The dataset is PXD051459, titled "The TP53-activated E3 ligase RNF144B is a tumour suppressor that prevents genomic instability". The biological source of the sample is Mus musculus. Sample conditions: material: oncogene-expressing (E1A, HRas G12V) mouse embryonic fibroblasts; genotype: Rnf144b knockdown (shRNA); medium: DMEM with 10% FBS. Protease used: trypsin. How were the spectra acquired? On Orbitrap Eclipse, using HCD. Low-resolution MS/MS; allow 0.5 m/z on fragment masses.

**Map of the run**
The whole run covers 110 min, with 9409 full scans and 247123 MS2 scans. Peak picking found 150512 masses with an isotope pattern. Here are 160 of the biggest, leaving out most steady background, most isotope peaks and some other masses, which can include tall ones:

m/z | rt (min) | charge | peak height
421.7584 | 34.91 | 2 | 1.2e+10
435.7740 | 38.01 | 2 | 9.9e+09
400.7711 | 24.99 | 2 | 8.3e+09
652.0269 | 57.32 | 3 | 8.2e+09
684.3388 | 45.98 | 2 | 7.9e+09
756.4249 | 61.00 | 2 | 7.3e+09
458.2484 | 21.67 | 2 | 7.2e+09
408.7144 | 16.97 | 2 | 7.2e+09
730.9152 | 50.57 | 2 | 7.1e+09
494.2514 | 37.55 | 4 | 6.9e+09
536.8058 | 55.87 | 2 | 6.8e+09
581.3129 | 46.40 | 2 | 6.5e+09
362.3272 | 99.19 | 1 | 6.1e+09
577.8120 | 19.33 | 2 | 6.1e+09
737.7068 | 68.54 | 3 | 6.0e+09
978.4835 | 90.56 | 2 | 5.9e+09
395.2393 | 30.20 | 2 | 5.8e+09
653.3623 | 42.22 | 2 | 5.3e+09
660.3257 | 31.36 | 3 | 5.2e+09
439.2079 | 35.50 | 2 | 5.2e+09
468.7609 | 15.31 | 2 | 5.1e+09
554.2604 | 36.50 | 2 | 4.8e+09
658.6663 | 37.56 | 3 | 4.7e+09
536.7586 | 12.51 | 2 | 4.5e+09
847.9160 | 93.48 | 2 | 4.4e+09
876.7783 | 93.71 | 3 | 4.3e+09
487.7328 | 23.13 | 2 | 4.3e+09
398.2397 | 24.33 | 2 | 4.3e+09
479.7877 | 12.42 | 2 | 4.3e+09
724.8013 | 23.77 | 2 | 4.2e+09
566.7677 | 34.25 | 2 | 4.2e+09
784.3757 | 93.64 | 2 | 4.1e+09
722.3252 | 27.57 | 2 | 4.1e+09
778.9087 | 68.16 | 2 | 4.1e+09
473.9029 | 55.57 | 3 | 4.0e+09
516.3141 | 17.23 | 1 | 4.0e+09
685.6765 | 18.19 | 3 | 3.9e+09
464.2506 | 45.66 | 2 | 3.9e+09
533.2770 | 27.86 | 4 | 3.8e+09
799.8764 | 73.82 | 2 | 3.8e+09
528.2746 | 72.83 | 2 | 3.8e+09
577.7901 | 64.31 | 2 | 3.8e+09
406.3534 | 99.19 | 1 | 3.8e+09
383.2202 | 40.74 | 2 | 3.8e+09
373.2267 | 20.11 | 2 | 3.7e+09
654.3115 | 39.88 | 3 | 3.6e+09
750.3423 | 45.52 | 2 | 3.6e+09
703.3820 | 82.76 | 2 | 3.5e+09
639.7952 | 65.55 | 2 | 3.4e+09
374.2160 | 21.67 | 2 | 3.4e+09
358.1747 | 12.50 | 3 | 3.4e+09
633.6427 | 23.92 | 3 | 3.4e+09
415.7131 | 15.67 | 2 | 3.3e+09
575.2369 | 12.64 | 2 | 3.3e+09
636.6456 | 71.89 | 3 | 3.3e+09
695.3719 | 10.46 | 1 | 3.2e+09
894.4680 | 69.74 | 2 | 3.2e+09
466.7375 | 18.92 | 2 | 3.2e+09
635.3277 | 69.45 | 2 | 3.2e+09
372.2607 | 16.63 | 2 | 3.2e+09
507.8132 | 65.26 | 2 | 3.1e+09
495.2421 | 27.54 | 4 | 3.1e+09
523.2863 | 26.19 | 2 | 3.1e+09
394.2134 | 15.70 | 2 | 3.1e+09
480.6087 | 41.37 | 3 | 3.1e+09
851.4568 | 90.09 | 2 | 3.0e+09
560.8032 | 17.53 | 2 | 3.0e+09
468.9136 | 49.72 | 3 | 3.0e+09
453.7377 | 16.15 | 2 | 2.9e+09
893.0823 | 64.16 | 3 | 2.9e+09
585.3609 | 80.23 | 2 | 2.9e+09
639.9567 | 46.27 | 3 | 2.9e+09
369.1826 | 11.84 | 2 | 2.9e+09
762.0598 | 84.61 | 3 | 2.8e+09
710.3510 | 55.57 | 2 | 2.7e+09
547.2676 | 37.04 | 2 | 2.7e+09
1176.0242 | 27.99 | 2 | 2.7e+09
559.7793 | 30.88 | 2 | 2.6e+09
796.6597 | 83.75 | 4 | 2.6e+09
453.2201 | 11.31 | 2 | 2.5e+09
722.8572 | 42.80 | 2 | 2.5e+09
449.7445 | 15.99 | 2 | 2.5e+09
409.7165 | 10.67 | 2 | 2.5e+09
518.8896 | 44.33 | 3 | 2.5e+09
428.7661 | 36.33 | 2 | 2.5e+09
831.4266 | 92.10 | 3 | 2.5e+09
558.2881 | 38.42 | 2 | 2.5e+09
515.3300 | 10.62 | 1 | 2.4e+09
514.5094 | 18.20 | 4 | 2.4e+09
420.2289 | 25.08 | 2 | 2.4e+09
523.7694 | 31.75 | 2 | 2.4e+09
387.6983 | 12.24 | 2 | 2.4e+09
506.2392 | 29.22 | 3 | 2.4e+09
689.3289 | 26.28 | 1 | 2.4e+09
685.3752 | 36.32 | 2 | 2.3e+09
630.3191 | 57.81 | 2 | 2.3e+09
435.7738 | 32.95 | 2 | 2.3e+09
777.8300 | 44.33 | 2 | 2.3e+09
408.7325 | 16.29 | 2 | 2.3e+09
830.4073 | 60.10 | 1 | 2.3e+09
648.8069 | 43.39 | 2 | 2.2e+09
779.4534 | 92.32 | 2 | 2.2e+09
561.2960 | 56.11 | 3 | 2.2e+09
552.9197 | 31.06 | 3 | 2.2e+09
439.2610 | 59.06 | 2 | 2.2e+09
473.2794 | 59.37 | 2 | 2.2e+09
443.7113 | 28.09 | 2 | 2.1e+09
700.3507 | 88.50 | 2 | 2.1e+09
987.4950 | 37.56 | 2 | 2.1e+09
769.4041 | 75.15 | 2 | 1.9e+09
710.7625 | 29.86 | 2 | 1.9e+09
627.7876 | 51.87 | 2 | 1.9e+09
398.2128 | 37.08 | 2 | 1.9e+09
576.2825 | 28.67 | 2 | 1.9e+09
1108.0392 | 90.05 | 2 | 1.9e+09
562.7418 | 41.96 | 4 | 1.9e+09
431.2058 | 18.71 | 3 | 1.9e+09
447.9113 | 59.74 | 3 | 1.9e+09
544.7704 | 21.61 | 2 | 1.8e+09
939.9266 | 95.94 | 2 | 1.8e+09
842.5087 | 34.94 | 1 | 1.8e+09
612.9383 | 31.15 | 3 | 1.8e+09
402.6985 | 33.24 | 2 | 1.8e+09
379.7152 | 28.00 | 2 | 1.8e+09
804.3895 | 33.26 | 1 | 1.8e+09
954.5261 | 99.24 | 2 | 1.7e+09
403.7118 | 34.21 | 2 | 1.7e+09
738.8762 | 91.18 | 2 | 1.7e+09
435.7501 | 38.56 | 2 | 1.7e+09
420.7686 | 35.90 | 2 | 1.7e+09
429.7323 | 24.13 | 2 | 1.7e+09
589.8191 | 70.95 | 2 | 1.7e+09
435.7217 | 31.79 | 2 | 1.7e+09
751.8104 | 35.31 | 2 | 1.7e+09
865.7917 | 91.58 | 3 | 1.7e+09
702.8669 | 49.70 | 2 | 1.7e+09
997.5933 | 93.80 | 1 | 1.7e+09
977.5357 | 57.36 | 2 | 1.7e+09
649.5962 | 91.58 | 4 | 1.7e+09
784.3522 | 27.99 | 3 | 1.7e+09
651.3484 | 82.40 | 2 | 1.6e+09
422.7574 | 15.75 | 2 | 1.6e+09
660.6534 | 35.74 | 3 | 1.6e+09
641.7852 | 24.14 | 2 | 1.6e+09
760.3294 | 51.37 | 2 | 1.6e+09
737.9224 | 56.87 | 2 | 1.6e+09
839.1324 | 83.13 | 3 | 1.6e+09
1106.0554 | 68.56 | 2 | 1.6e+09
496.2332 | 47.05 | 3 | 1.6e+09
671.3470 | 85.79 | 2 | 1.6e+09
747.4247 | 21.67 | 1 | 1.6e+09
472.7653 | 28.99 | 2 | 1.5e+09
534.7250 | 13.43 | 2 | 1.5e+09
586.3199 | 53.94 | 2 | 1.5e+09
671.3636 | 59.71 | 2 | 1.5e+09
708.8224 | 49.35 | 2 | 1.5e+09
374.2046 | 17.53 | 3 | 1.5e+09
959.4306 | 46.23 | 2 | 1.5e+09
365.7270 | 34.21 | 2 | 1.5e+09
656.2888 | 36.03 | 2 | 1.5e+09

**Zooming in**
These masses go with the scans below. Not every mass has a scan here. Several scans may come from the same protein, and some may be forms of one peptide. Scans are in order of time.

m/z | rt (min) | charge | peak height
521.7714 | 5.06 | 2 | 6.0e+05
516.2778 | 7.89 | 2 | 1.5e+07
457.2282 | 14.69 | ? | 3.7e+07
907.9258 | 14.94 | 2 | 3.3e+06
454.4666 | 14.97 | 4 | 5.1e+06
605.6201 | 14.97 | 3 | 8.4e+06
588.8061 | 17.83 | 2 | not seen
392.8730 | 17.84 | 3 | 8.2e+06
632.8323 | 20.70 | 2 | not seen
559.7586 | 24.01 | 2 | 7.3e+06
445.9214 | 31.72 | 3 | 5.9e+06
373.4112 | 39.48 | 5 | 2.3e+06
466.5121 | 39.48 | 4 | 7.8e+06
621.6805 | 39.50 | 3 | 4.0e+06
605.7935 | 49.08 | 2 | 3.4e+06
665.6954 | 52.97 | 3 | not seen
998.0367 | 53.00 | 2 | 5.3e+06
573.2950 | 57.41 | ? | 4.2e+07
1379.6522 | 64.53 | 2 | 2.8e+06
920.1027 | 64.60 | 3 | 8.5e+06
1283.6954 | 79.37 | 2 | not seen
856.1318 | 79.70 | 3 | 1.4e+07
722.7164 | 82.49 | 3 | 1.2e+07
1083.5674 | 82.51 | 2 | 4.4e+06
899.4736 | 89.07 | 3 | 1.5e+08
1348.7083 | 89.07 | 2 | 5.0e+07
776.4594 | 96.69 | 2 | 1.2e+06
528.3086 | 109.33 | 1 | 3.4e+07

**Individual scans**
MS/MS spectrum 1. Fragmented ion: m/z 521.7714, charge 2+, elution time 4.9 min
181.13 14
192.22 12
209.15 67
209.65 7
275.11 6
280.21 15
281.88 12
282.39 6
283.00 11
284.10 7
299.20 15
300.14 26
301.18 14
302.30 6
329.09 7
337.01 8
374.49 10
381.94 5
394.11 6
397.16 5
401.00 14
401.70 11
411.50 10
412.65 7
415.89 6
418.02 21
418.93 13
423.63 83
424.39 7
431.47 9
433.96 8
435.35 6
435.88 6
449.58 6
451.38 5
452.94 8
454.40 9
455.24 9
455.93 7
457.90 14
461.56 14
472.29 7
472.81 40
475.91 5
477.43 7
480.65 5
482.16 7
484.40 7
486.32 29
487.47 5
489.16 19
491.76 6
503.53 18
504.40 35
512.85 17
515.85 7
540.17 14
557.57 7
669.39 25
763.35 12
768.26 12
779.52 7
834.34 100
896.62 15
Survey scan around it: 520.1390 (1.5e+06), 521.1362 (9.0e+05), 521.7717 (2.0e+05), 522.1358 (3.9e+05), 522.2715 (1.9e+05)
Candidates:
1. AHAMEEVKK, 99%
From: KH domain-containing, RNA-binding, signal transduction-associated protein 1 (Khdrbs1, Q60749)
Matched peaks: a2+ at 181.13, b2+ at 209.15, y2+ at 275.11, b3+ at 280.21, y3+ at 374.49, y7++ at 418.02, y8++ or y4-NH3+ at 486.32, y4+ at 503.53, prec-H2O++ at 512.85, b5+ at 540.17, b6+ at 669.39, y6+ at 763.35, b7+ at 768.26, y7+ at 834.34, b8+ at 896.62

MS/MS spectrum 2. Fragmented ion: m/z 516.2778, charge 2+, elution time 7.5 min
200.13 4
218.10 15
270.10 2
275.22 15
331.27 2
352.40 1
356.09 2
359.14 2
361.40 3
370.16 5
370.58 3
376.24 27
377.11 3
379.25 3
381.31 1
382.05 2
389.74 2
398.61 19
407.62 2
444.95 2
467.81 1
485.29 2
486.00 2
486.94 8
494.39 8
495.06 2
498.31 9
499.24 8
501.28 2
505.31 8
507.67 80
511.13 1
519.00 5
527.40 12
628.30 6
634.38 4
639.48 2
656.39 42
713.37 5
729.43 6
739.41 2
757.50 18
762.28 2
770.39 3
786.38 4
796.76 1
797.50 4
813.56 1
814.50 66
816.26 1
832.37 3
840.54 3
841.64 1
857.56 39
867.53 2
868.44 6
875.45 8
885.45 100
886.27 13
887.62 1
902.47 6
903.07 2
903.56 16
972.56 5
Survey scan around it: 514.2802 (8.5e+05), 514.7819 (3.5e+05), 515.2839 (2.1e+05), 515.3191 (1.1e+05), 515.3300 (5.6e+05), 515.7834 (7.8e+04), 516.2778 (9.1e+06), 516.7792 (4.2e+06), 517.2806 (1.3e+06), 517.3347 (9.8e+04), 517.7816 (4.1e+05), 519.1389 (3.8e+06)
Candidates:
1. RLQEETGAK, 99%
From: KH domain-containing, RNA-binding, signal transduction-associated protein 1 (Khdrbs1, Q60749) (or a close relative)
Matched peaks: y2-H2O+ at 200.13, y2+ at 218.10, b2+ at 270.10, y3+ at 275.22, y4+ at 376.24, y4+ isotope at 377.11, y5+ at 505.31, prec-H2O++ at 507.67, b4+ at 527.40, y6+ at 634.38, b5-NH3+ at 639.48, b5+ at 656.39, a6+ at 729.43, b6+ at 757.50, b7-NH3+ at 797.50, b7+ at 814.50, b8-H2O+ at 867.53, b8-NH3+ at 868.44, y8+ at 875.45, b8+ at 885.45, b8+ isotope at 886.27

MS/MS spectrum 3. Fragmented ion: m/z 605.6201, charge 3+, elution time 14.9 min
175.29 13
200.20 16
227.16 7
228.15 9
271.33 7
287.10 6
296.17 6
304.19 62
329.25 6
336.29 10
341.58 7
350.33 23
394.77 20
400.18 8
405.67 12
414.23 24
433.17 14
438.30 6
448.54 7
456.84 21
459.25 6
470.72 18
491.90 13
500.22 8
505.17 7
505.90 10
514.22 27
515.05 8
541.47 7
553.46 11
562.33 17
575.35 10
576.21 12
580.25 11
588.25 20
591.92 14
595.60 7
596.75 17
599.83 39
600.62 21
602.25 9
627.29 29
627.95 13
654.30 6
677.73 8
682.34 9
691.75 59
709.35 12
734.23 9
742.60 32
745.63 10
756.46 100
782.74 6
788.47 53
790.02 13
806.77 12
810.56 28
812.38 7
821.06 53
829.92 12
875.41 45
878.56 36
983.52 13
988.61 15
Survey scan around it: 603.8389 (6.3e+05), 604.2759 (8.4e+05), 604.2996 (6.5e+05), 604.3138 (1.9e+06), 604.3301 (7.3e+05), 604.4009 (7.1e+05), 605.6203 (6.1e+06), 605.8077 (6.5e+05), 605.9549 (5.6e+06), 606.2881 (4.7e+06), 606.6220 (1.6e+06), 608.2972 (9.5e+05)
Candidates:
1. RRPC[Carbamidomethyl]EQISPEEEER, 99%
From: Fos-related antigen 1 (Fosl1, P48755)
Matched peaks: y1+ at 175.29, b2-NH3+ at 296.17, y2+ at 304.19, b5++ at 350.33, y6++ at 394.77, b6++ at 414.23, y3+ at 433.17, y7++ at 438.30, b7++ at 470.72, b8++ at 514.22, y4+ at 562.33, prec-H2O+++ at 599.83, b10++ at 627.29, b5-NH3+ at 682.34, b11++ at 691.75, b12++ at 756.46, y6+ at 788.47, b13++ at 821.06, y13++ at 829.92, y7+ at 875.41, y8+ at 988.61

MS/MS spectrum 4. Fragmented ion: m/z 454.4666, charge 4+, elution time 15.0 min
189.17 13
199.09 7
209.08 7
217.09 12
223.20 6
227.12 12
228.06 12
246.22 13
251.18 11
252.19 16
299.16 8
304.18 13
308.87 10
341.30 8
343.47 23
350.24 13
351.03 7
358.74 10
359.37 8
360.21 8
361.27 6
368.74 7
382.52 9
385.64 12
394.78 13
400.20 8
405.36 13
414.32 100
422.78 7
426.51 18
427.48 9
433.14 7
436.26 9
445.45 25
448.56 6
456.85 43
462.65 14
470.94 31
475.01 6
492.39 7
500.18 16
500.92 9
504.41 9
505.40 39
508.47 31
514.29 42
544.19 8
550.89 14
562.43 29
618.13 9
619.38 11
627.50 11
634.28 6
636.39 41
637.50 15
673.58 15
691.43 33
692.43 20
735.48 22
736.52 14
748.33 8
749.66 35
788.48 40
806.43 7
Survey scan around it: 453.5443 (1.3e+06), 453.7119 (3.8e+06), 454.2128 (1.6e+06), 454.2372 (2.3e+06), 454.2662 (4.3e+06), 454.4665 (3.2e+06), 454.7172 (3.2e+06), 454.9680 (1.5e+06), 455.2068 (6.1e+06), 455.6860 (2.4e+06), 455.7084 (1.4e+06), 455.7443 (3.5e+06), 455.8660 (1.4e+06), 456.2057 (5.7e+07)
The same neutral mass as scan 3, at another charge and at about the same time. Recurring here: scan 3's b7++, b8++, b10++, y2+, y3+, y4+, y6+ and y6++.
Candidates:
1. RRPC[Carbamidomethyl]EQISPEEEER, 99%
From: Fos-related antigen 1 (Fosl1, P48755)
Matched peaks: y2+ at 304.18, b5++ at 350.24, y6++ at 394.78, b6++ at 414.32, y3+ at 433.14, b7++ at 470.94, b8++ at 514.29, y4+ at 562.43, b10++ at 627.50, y5+ at 691.43, y6+ at 788.48

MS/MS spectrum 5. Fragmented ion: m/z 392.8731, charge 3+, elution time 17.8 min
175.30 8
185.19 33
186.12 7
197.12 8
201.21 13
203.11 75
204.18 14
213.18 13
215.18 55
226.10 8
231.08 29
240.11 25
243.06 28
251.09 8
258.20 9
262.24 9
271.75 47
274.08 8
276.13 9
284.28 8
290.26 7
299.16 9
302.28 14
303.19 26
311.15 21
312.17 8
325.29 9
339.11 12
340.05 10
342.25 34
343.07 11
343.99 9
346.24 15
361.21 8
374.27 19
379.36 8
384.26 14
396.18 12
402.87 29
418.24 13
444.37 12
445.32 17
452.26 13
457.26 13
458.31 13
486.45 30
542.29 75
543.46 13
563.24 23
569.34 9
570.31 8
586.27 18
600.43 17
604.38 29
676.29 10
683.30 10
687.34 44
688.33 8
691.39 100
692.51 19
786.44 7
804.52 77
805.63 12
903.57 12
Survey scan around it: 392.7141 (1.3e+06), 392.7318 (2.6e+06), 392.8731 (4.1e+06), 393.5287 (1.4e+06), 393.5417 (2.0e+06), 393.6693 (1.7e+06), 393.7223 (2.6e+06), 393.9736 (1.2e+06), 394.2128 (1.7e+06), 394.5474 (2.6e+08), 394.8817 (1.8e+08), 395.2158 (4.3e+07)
Candidates:
1. AAMVLSGEDRK, 99%
From: Splicing regulator SDE2 (Sde2, Q8K1J5)
Matched peaks: y6++ at 346.24, y7++ at 402.87, y3+ at 418.24, y8++ at 452.26, y5+ at 604.38, y6+ at 691.39, y6+ isotope at 692.51, y7-H2O+ at 786.44, y7+ at 804.52, y7+ isotope at 805.63, y8+ at 903.57

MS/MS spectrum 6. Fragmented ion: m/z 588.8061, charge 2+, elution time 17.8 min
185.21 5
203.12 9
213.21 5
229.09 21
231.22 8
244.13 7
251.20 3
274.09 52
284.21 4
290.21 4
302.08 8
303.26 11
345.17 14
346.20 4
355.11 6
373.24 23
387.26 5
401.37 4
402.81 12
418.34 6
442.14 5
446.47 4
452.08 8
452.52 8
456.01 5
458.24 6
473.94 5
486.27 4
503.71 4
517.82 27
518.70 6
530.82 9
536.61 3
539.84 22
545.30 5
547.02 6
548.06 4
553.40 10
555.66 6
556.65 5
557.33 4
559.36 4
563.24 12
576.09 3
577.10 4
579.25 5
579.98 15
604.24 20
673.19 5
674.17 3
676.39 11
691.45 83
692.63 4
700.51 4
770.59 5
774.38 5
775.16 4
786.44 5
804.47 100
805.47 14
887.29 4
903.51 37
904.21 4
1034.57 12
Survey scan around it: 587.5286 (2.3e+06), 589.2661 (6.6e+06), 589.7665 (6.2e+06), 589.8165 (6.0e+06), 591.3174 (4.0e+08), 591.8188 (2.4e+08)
The same neutral mass as scan 5, at another charge and at about the same time. The peaks in common include scan 5's y3+, y5+, y6+, y7+, y7++, y8+ and y8++.
Candidates:
1. AAMVLSGEDRK, 99%
From: Splicing regulator SDE2 (Sde2, Q8K1J5)
Matched peaks: b3+ at 274.09, y2+ at 303.26, a4+ at 345.17, b4+ at 373.24, y7++ at 402.81, y3+ at 418.34, y8++ at 452.52, b5+ at 486.27, y9++ at 517.82, y10++ at 553.40, prec-H2O++ at 579.98, y5+ at 604.24, y6+ at 691.45, y6+ isotope at 692.63, y7-H2O+ at 786.44, y7+ at 804.47, y7+ isotope at 805.47, y8+ at 903.51, y9+ at 1034.57

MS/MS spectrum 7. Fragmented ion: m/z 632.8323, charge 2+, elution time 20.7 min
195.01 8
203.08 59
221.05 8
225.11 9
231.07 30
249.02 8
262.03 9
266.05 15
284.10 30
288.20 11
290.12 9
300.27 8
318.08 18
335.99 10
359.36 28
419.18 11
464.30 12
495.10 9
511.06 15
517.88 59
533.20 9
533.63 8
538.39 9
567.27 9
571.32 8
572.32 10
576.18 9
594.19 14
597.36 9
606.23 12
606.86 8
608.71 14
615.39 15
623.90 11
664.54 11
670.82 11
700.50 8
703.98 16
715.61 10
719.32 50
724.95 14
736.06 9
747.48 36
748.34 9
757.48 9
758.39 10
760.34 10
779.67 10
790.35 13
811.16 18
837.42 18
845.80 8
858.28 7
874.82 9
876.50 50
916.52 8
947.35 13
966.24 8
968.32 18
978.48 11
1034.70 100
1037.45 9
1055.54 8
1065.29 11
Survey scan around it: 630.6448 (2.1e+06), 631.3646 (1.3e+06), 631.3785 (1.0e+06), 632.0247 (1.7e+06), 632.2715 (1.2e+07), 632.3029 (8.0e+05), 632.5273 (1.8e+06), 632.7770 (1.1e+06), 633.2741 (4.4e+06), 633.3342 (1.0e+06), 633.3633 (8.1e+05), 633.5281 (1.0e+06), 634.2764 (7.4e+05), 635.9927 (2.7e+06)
Candidates:
1. MVSAEITETRK, 99%
From: Splicing regulator SDE2 (Sde2, Q8K1J5)
Matched peaks: a2+ at 203.08, b2+ at 231.07, a3+ at 290.12, b3-H2O+ at 300.27, b3+ at 318.08, y9++ at 517.88, y4+ at 533.20, y10++ at 567.27, prec-H2O++ at 623.90, y6+ at 747.48, y6+ isotope at 748.34, y7-H2O+ at 858.28, y7+ at 876.50, y8+ at 947.35, y9+ at 1034.70

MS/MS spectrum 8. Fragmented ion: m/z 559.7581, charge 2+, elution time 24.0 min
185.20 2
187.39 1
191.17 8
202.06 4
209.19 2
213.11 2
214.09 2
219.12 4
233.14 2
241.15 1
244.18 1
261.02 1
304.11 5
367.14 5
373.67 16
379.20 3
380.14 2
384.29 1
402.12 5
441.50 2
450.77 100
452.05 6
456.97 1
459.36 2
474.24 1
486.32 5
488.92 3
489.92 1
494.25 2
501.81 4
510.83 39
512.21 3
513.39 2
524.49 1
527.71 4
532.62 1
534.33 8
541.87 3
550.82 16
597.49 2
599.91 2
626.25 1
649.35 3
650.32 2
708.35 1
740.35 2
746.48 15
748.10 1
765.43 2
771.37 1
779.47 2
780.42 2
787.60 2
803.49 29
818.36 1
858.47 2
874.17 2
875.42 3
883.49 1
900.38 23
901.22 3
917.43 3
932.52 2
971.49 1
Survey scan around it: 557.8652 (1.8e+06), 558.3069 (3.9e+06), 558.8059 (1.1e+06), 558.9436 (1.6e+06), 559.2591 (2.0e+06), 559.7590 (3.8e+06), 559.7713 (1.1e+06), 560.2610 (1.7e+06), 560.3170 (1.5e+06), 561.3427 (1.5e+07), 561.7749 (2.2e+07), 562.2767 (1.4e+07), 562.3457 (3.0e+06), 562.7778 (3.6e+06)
Candidates:
1. FAPGPDTEER, 99%
From: Thiamine-triphosphatase (Thtpa, Q8JZL3)
Matched peaks: a2+ at 191.17, b2+ at 219.12, y2+ at 304.11, y6++ at 373.67, y8++ at 450.77, y9++ at 486.32, y4+ at 534.33, prec-H2O++ at 550.82, y5+ at 649.35, y5+ isotope at 650.32, y6+ at 746.48, y7+ at 803.49, y8+ at 900.38, y8+ isotope at 901.22

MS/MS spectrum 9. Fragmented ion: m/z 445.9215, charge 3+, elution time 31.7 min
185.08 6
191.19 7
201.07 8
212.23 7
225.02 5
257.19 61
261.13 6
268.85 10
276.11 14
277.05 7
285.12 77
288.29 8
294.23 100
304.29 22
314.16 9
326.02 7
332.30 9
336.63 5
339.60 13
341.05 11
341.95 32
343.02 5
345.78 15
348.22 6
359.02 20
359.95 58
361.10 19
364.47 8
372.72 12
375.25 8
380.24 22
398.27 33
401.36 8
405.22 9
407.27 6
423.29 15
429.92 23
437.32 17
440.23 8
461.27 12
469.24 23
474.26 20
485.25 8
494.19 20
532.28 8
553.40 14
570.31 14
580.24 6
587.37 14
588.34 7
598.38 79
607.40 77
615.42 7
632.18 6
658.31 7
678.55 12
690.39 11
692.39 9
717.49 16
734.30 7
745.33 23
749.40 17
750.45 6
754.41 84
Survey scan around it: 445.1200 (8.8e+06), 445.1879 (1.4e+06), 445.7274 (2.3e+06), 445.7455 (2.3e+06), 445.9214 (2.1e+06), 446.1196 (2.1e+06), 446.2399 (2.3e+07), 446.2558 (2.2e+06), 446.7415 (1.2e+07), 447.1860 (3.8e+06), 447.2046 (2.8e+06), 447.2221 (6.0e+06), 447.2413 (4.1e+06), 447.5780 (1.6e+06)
Candidates:
1. RHLEAAALLGER, 99%
From: tRNA (adenine(58)-N(1))-methyltransferase non-catalytic subunit TRM6 (Trmt6, Q8CE96)
Matched peaks: b4++ at 268.85, b2+ at 294.23, b5++ or y2+ at 304.29, b7++ at 375.25, b3+ at 407.27, prec-H2O+++ at 440.23, y4+ at 474.26, y5-NH3+ at 570.31, y5+ at 587.37, y5+ isotope at 588.34, b5+ at 607.40, y6+ at 658.31, b7+ at 749.40, b7+ isotope at 750.45

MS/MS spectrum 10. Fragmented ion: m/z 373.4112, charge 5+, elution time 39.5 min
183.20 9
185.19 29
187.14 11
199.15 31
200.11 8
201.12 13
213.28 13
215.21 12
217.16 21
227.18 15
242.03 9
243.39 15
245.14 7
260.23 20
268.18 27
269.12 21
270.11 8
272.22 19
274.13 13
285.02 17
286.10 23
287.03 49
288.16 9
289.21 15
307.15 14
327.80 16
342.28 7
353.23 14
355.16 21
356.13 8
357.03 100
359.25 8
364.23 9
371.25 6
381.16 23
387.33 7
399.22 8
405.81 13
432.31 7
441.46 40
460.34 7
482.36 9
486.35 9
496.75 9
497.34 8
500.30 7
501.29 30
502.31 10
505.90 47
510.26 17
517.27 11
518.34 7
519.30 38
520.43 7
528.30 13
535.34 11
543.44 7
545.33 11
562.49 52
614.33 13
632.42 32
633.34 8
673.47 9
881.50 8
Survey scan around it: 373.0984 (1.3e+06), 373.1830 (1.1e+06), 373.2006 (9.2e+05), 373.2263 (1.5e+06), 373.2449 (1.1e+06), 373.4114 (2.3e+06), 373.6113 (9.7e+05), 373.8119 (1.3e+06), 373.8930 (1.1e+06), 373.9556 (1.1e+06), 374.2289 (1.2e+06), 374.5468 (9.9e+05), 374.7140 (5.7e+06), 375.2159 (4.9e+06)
Candidates:
1. ERLELVLEAHRPIC[Carbamidomethyl]K, 99%
From: Fos-related antigen 1 (Fosl1, P48755)
Matched peaks: b2-H2O+ at 268.18, b2+ at 286.10, y2+ at 307.15, a3+ at 371.25, b3-H2O+ at 381.16, b3+ at 399.22, y6++ at 405.81, y7-H2O++ at 432.31, y7++ at 441.46, y8++ at 505.90, b4-H2O+ at 510.26, y4+ at 517.27, b4+ at 528.30, y9++ at 562.49, y5+ at 673.47, y7+ at 881.50

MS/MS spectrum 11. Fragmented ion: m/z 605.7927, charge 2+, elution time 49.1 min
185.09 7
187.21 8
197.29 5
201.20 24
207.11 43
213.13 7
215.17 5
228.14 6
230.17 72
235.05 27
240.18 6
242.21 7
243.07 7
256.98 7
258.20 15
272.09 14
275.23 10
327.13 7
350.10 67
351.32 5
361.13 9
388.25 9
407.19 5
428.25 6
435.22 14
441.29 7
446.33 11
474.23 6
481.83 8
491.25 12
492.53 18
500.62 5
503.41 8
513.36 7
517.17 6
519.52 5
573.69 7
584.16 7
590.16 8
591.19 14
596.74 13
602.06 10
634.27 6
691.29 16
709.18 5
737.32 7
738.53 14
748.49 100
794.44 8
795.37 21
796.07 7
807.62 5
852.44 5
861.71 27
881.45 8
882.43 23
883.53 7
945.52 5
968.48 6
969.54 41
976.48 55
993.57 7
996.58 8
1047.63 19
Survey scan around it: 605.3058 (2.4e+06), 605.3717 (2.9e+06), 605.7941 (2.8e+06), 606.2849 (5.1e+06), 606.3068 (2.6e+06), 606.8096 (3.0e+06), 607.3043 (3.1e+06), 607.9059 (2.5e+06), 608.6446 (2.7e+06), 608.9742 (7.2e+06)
Candidates:
1. YADIGGMDIQK, 99%
From: 26S proteasome regulatory subunit 6B (Psmc4, P54775)
Matched peaks: a2+ at 207.11, b2+ at 235.05, y2-NH3+ at 258.20, y2+ at 275.23, b3+ at 350.10, y3+ at 388.25, a4+ at 435.22, y4+ at 503.41, prec-H2O++ at 596.74, y5+ at 634.27, y6+ at 691.29, y7+ at 748.49, a8+ at 795.37, y9+ at 976.48, y10+ at 1047.63

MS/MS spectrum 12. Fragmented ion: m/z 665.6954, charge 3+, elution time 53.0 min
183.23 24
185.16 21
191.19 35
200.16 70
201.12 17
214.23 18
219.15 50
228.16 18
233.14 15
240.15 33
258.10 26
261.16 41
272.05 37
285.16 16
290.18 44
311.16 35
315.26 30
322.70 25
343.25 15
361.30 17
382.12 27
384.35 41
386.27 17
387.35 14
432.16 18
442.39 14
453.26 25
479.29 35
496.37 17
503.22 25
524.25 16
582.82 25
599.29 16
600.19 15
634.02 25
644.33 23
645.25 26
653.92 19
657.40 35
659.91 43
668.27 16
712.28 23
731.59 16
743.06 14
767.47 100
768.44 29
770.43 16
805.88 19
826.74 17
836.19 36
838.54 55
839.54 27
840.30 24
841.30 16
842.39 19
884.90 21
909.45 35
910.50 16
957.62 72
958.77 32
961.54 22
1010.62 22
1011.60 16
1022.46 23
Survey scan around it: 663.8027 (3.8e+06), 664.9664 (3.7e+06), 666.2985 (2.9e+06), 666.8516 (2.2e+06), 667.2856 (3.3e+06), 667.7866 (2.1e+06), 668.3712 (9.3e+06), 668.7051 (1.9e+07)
Candidates:
1. AFAAAAPAAAATTAAPAAAAAPAK, 99%
From: Large ribosomal subunit protein uL10 (Rplp0, P14869)
Matched peaks: a2+ at 191.19, y2-H2O+ at 200.16, b2+ at 219.15, b3+ at 290.18, y3+ at 315.26, b4-H2O+ at 343.25, b4+ at 361.30, y9++ at 384.35, y4+ at 386.27, b5+ at 432.16, b6+ at 503.22, y7+ at 599.29, prec-H2O+++ at 659.91, y9+ at 767.47, y9+ isotope at 768.44, y10+ at 838.54, y10+ isotope at 839.54, y11+ at 909.45, y11+ isotope at 910.50, y12+ at 1010.62, y12+ isotope at 1011.60

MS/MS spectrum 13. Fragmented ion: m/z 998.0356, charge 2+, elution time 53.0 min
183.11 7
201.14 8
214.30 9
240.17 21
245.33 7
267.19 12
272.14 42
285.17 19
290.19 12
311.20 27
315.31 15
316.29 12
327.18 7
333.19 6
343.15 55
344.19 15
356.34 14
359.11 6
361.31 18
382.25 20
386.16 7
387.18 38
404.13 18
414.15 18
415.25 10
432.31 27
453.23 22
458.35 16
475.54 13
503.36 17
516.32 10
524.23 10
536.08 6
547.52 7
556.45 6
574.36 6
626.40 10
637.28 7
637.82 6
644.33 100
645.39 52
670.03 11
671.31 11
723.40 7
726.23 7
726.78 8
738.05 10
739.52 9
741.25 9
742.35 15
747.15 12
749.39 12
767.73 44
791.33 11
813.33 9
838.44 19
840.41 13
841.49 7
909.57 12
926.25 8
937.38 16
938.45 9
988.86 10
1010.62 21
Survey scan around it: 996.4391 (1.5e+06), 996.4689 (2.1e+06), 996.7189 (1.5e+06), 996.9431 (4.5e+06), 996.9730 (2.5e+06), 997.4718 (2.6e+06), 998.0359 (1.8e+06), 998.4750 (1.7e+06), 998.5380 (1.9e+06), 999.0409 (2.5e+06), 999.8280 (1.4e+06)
The same neutral mass as scan 12, at another charge and at about the same time. The peaks in common include that scan's b3+, b4+, b5+, b6+, y3+, y10+, y11+ and y12+.
Candidates:
1. AFAAAAPAAAATTAAPAAAAAPAK, 99%
From: Large ribosomal subunit protein uL10 (Rplp0, P14869)
Matched peaks: b2-H2O+ at 201.14, b3-H2O+ at 272.14, b3+ at 290.19, y3+ at 315.31, a4+ at 333.19, b4-H2O+ at 343.15, b4+ at 361.31, b5+ at 432.31, b6+ at 503.36, y13-H2O++ at 547.52, y13++ at 556.45, b8+ at 671.31, b9+ at 742.35, y18++ at 747.15, y10+ at 838.44, y11+ at 909.57, y12+ at 1010.62

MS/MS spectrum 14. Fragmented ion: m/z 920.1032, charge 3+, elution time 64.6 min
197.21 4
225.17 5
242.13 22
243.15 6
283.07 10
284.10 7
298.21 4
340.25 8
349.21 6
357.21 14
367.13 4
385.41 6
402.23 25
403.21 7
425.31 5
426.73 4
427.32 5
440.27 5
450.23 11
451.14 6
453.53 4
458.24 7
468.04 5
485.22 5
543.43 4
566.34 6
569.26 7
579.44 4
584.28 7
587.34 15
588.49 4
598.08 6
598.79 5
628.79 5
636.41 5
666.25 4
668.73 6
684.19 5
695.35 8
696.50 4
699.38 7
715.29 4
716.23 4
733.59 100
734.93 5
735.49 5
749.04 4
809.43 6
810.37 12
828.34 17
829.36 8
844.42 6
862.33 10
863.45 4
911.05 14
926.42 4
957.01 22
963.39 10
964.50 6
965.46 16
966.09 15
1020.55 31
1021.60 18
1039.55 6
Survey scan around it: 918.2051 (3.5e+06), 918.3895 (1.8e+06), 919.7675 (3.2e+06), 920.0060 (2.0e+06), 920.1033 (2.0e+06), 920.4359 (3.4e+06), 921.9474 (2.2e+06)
Candidates:
1. LQC[Carbamidomethyl]PVTEPGQGILENTGTEPGETSDK selected as M+1, 99%
From: Splicing regulator SDE2 (Sde2, Q8K1J5)
Matched peaks: b2-NH3+ at 225.17, b2+ at 242.13, y3+ at 349.21, b3+ at 402.23, b3+ isotope at 403.21, y4+ at 450.23, y6+ at 636.41, b6+ at 699.38, y7-H2O+ at 715.29, b7+ at 828.34, b7+ isotope at 829.36, y8-H2O+ at 844.42, y8+ at 862.33, y8+ isotope at 863.45, y9+ at 963.39, y19++ or b9-NH3+ at 965.46, y10+ at 1020.55, y10+ isotope at 1021.60

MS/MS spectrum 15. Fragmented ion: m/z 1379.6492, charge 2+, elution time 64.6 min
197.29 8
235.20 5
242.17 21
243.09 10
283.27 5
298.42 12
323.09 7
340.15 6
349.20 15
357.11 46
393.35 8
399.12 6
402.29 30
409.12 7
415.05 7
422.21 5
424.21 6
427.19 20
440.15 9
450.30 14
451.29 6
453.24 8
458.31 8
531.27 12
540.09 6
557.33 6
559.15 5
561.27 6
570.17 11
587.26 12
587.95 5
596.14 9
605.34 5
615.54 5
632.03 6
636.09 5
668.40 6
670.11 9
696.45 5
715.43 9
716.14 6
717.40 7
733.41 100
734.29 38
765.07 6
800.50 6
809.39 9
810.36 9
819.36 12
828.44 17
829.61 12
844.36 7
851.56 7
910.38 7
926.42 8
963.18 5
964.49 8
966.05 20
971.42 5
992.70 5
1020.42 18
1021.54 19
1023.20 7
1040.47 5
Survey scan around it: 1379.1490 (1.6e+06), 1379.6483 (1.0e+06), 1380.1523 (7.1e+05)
Candidates:
1. LQC[Carbamidomethyl]PVTEPGQGILENTGTEPGETSDK selected as M+1, 85%
From: Splicing regulator SDE2 (Sde2, Q8K1J5)
Matched peaks: b2+ at 242.17, y3+ at 349.20, b3+ at 402.29, y4+ at 450.30, y5-H2O+ at 561.27, y7-H2O+ at 715.43, y7+ at 733.41, y7+ isotope at 734.29, a7+ at 800.50, b7-H2O+ at 810.36, b7+ at 828.44, b7+ isotope at 829.61, y8-H2O+ at 844.36, b9-H2O+ at 964.49, y10+ at 1020.42

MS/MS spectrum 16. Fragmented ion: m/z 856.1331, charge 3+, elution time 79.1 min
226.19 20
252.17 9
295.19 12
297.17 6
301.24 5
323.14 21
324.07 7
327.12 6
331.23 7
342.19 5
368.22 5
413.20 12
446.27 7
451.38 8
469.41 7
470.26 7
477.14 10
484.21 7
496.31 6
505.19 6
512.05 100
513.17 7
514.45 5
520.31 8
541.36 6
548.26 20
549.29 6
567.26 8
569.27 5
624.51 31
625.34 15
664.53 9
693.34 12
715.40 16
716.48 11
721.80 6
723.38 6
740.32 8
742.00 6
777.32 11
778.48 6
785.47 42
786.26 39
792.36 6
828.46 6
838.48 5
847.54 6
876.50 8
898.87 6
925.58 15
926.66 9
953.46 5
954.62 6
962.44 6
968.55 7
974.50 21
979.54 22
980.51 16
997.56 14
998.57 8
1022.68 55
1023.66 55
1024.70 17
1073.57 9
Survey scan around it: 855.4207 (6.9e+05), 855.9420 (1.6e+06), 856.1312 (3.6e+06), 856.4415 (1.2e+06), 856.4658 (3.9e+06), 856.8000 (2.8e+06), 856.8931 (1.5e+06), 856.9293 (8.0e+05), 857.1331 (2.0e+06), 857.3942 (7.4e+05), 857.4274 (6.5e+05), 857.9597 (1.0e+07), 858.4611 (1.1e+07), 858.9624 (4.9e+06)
Candidates:
1. GAAAAAAGQAGTVPPGAPGAPPLPGMAIVK, 90%
From: Transcription intermediary factor 1-beta (Trim28, Q62318)
Matched peaks: b5+ at 342.19, b6+ at 413.20, b7+ at 484.21, y10++ at 512.05, b8+ at 541.36, y13++ or b16++ at 624.51, y7+ at 715.40, b10-NH3+ at 723.38, b10+ at 740.32, y17++ at 785.47, y8+ at 828.46, y19-H2O++ at 876.50, y9+ at 925.58, b13-H2O+ at 979.54, b13+ at 997.56, b13+ isotope at 998.57, y10+ at 1022.68

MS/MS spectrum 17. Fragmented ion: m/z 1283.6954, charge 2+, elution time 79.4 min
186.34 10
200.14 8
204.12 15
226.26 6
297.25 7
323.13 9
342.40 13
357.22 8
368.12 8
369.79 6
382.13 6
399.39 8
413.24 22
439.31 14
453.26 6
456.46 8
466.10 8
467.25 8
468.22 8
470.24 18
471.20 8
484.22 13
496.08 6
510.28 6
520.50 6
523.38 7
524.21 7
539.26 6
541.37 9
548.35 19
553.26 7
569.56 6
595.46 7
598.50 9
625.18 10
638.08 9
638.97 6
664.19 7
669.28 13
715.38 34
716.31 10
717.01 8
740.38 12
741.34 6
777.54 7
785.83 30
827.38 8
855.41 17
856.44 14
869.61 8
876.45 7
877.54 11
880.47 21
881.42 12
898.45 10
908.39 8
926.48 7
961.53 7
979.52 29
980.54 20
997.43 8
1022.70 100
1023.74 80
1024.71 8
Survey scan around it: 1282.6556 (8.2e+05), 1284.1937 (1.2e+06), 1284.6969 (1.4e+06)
Same neutral mass as scan 16, at another charge and at about the same time. Recurring here: that scan's b6+, b7+, b8+, b10+, b13+, y7+, y10+ and y17++.
Candidates:
1. GAAAAAAGQAGTVPPGAPGAPPLPGMAIVK, 90%
From: Transcription intermediary factor 1-beta (Trim28, Q62318)
Matched peaks: b3+ at 200.14, b5+ or y3-NH3+ at 342.40, b6+ at 413.24, b7-H2O+ at 466.10, b7+ at 484.22, b8-H2O+ at 523.38, b8+ at 541.37, b9+ at 669.28, y7+ at 715.38, y7+ isotope at 716.31, b10+ at 740.38, b10+ isotope at 741.34, y17++ at 785.83, b12-H2O+ at 880.47, b12+ at 898.45, b13-H2O+ at 979.52, b13+ at 997.43, y10+ at 1022.70, y10+ isotope at 1023.74

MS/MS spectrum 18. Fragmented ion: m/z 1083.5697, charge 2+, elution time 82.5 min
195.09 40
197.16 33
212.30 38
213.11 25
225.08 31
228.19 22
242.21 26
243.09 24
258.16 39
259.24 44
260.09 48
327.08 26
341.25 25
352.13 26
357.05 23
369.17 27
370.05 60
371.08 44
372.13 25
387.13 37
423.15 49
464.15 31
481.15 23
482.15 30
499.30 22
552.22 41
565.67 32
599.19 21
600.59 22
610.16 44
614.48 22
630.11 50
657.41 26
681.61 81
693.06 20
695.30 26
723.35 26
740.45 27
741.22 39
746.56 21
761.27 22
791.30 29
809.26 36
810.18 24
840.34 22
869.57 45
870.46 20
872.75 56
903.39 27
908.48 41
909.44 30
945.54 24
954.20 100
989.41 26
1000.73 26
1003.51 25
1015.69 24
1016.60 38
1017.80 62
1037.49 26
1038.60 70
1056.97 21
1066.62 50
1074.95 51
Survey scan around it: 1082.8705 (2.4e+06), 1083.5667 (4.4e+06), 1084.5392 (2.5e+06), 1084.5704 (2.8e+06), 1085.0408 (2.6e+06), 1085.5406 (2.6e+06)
Candidates:
1. KLQQELEFLEVQEEYIK, 99%
From: 26S proteasome regulatory subunit 6B (Psmc4, P54775)
Matched peaks: b2-NH3+ at 225.08, b2+ at 242.21, y2+ at 260.09, b3-H2O+ at 352.13, b3+ at 370.05, y3+ at 423.15, b4-NH3+ at 481.15, y4+ at 552.22, a5+ at 599.19, b5-NH3+ at 610.16, b6-NH3+ at 723.35, b6+ at 740.45, y6-H2O+ at 791.30, y6+ at 809.26, y6+ isotope at 810.18, b7+ at 869.57, b7+ isotope at 870.46, y7+ at 908.48, y7+ isotope at 909.44, b8+ at 1016.60, y8+ at 1037.49

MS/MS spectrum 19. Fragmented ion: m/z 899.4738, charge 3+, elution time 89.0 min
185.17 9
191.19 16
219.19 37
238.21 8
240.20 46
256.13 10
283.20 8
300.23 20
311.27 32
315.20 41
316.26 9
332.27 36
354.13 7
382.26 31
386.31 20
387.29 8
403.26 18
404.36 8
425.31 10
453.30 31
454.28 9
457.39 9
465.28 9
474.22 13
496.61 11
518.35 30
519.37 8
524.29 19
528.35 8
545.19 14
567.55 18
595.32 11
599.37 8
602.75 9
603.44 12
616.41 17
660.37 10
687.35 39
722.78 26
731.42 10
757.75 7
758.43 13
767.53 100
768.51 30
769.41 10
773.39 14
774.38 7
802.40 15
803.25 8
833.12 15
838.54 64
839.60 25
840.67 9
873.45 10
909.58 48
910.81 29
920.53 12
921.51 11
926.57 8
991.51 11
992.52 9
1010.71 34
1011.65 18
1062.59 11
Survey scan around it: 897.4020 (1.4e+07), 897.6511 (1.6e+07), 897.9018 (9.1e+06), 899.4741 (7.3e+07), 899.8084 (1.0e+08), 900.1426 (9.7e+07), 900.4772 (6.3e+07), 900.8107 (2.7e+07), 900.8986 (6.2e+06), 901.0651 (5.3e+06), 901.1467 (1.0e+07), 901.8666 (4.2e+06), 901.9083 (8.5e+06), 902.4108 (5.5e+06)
Compared with scan 12, the neutral mass is about 701.34 Da heavier. Recurring here: scan 12's b2+, y3+, y4+, y7+, y9+, y10+, y11+ and y12+. Moved by the same mass: that scan's b3+ to 991.51 (b10+ here), b4+ to 1062.59 (b11+ here).
Candidates:
1. AFLADPSAFAAAAPAAAATTAAPAAAAAPAK, 99%
From: Large ribosomal subunit protein uL10 (Rplp0, P14869)
Matched peaks: a2+ at 191.19, b2+ at 219.19, y7++ at 300.23, y3+ at 315.20, b3+ at 332.27, y4+ at 386.31, b4+ at 403.26, y5+ at 457.39, b5+ at 518.35, b5+ isotope at 519.37, y6+ at 528.35, y7+ at 599.37, b16++ at 722.78, b17++ at 757.75, y9+ at 767.53, y9+ isotope at 768.51, b8+ at 773.39, b8+ isotope at 774.38, y10+ at 838.54, y10+ isotope at 839.60, y11+ at 909.58, b9+ at 920.53, b10+ at 991.51, b10+ isotope at 992.52, y12+ at 1010.71, y12+ isotope at 1011.65, b11+ at 1062.59

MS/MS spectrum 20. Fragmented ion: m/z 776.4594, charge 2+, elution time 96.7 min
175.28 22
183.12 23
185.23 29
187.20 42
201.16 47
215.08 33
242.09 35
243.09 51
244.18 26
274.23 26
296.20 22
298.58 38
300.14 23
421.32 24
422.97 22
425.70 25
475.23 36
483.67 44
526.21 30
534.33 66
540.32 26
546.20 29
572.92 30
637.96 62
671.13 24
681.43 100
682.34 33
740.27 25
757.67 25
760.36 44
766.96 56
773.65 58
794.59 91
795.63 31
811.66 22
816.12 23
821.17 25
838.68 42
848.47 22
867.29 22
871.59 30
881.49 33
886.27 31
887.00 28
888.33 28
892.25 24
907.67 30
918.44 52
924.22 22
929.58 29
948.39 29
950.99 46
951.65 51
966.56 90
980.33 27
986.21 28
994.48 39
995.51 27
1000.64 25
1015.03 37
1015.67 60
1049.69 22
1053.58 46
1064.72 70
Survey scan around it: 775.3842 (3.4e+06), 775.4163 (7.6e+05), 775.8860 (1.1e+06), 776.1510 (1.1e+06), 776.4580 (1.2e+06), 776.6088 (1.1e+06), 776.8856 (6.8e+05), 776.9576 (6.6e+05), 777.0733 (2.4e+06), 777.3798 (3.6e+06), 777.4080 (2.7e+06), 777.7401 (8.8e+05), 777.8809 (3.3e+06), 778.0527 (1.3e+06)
Candidates:
1. IPEDILGGIAVSIVR, 90%
From: a variant or close relative of Dual specificity mitogen-activated protein kinase kinase 3 (Map2k3, O09110)
Matched peaks: y1+ at 175.28, a2+ at 183.12, y2+ at 274.23, a5+ at 540.32, b6+ at 681.43, b6+ isotope at 682.34, y7+ at 757.67, y9+ at 871.59

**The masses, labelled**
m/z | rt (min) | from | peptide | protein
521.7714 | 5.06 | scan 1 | AHAMEEVKK | Khdrbs1
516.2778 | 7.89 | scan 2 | RLQEETGAK | Khdrbs1 (or a close relative)
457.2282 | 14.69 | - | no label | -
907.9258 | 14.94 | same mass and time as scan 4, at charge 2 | RRPC[Carbamidomethyl]EQISPEEEER | Fosl1
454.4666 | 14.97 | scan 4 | RRPC[Carbamidomethyl]EQISPEEEER | Fosl1
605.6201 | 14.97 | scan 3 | RRPC[Carbamidomethyl]EQISPEEEER | Fosl1
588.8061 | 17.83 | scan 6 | AAMVLSGEDRK | Sde2
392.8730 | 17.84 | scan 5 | AAMVLSGEDRK | Sde2
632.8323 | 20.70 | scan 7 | MVSAEITETRK | Sde2
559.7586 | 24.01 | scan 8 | FAPGPDTEER | Thtpa
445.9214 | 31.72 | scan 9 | RHLEAAALLGER | Trmt6
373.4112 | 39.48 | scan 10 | ERLELVLEAHRPIC[Carbamidomethyl]K | Fosl1
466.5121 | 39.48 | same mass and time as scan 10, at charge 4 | ERLELVLEAHRPIC[Carbamidomethyl]K | Fosl1
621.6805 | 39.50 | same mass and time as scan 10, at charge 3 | ERLELVLEAHRPIC[Carbamidomethyl]K | Fosl1
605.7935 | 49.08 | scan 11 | YADIGGMDIQK | Psmc4
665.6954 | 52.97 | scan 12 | AFAAAAPAAAATTAAPAAAAAPAK | Rplp0
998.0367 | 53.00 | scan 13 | AFAAAAPAAAATTAAPAAAAAPAK | Rplp0
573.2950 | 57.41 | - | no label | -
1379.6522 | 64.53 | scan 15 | LQC[Carbamidomethyl]PVTEPGQGILENTGTEPGETSDK selected as M+1 | Sde2
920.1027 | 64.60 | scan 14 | LQC[Carbamidomethyl]PVTEPGQGILENTGTEPGETSDK selected as M+1 | Sde2
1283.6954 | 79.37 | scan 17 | GAAAAAAGQAGTVPPGAPGAPPLPGMAIVK | Trim28
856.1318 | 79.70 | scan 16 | GAAAAAAGQAGTVPPGAPGAPPLPGMAIVK | Trim28
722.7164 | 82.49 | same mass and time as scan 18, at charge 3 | KLQQELEFLEVQEEYIK | Psmc4
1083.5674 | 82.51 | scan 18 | KLQQELEFLEVQEEYIK | Psmc4
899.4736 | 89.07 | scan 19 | AFLADPSAFAAAAPAAAATTAAPAAAAAPAK | Rplp0
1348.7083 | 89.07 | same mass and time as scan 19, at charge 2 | AFLADPSAFAAAAPAAAATTAAPAAAAAPAK | Rplp0
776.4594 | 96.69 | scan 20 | IPEDILGGIAVSIVR | a variant or close relative of Map2k3
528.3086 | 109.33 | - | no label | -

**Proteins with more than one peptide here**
- Scans 1 and 2: 2 peptides of KH domain-containing, RNA-binding, signal transduction-associated protein 1 (Khdrbs1, Q60749). These scans cover residues 186-194 and 245-253 of its 443 residues. 1 of the peptides could also come from a close relative.
- Scans 3, 4 and 10: 2 peptides of Fos-related antigen 1 (Fosl1, P48755). These scans cover residues 94-107 and 159-173 of its 273 residues.
- Scans 5, 6, 7, 14 and 15: 3 peptides of Splicing regulator SDE2 (Sde2, Q8K1J5). These scans cover residues 182-192, 285-310 and 350-360 of its 448 residues.
- Scans 11 and 18: 2 peptides of 26S proteasome regulatory subunit 6B (Psmc4, P54775). These scans cover residues 46-62 and 164-174 of its 418 residues.
- Scans 12, 13 and 19: 2 peptides of Large ribosomal subunit protein uL10 (Rplp0, P14869). These scans cover residues 267-297 of its 317 residues.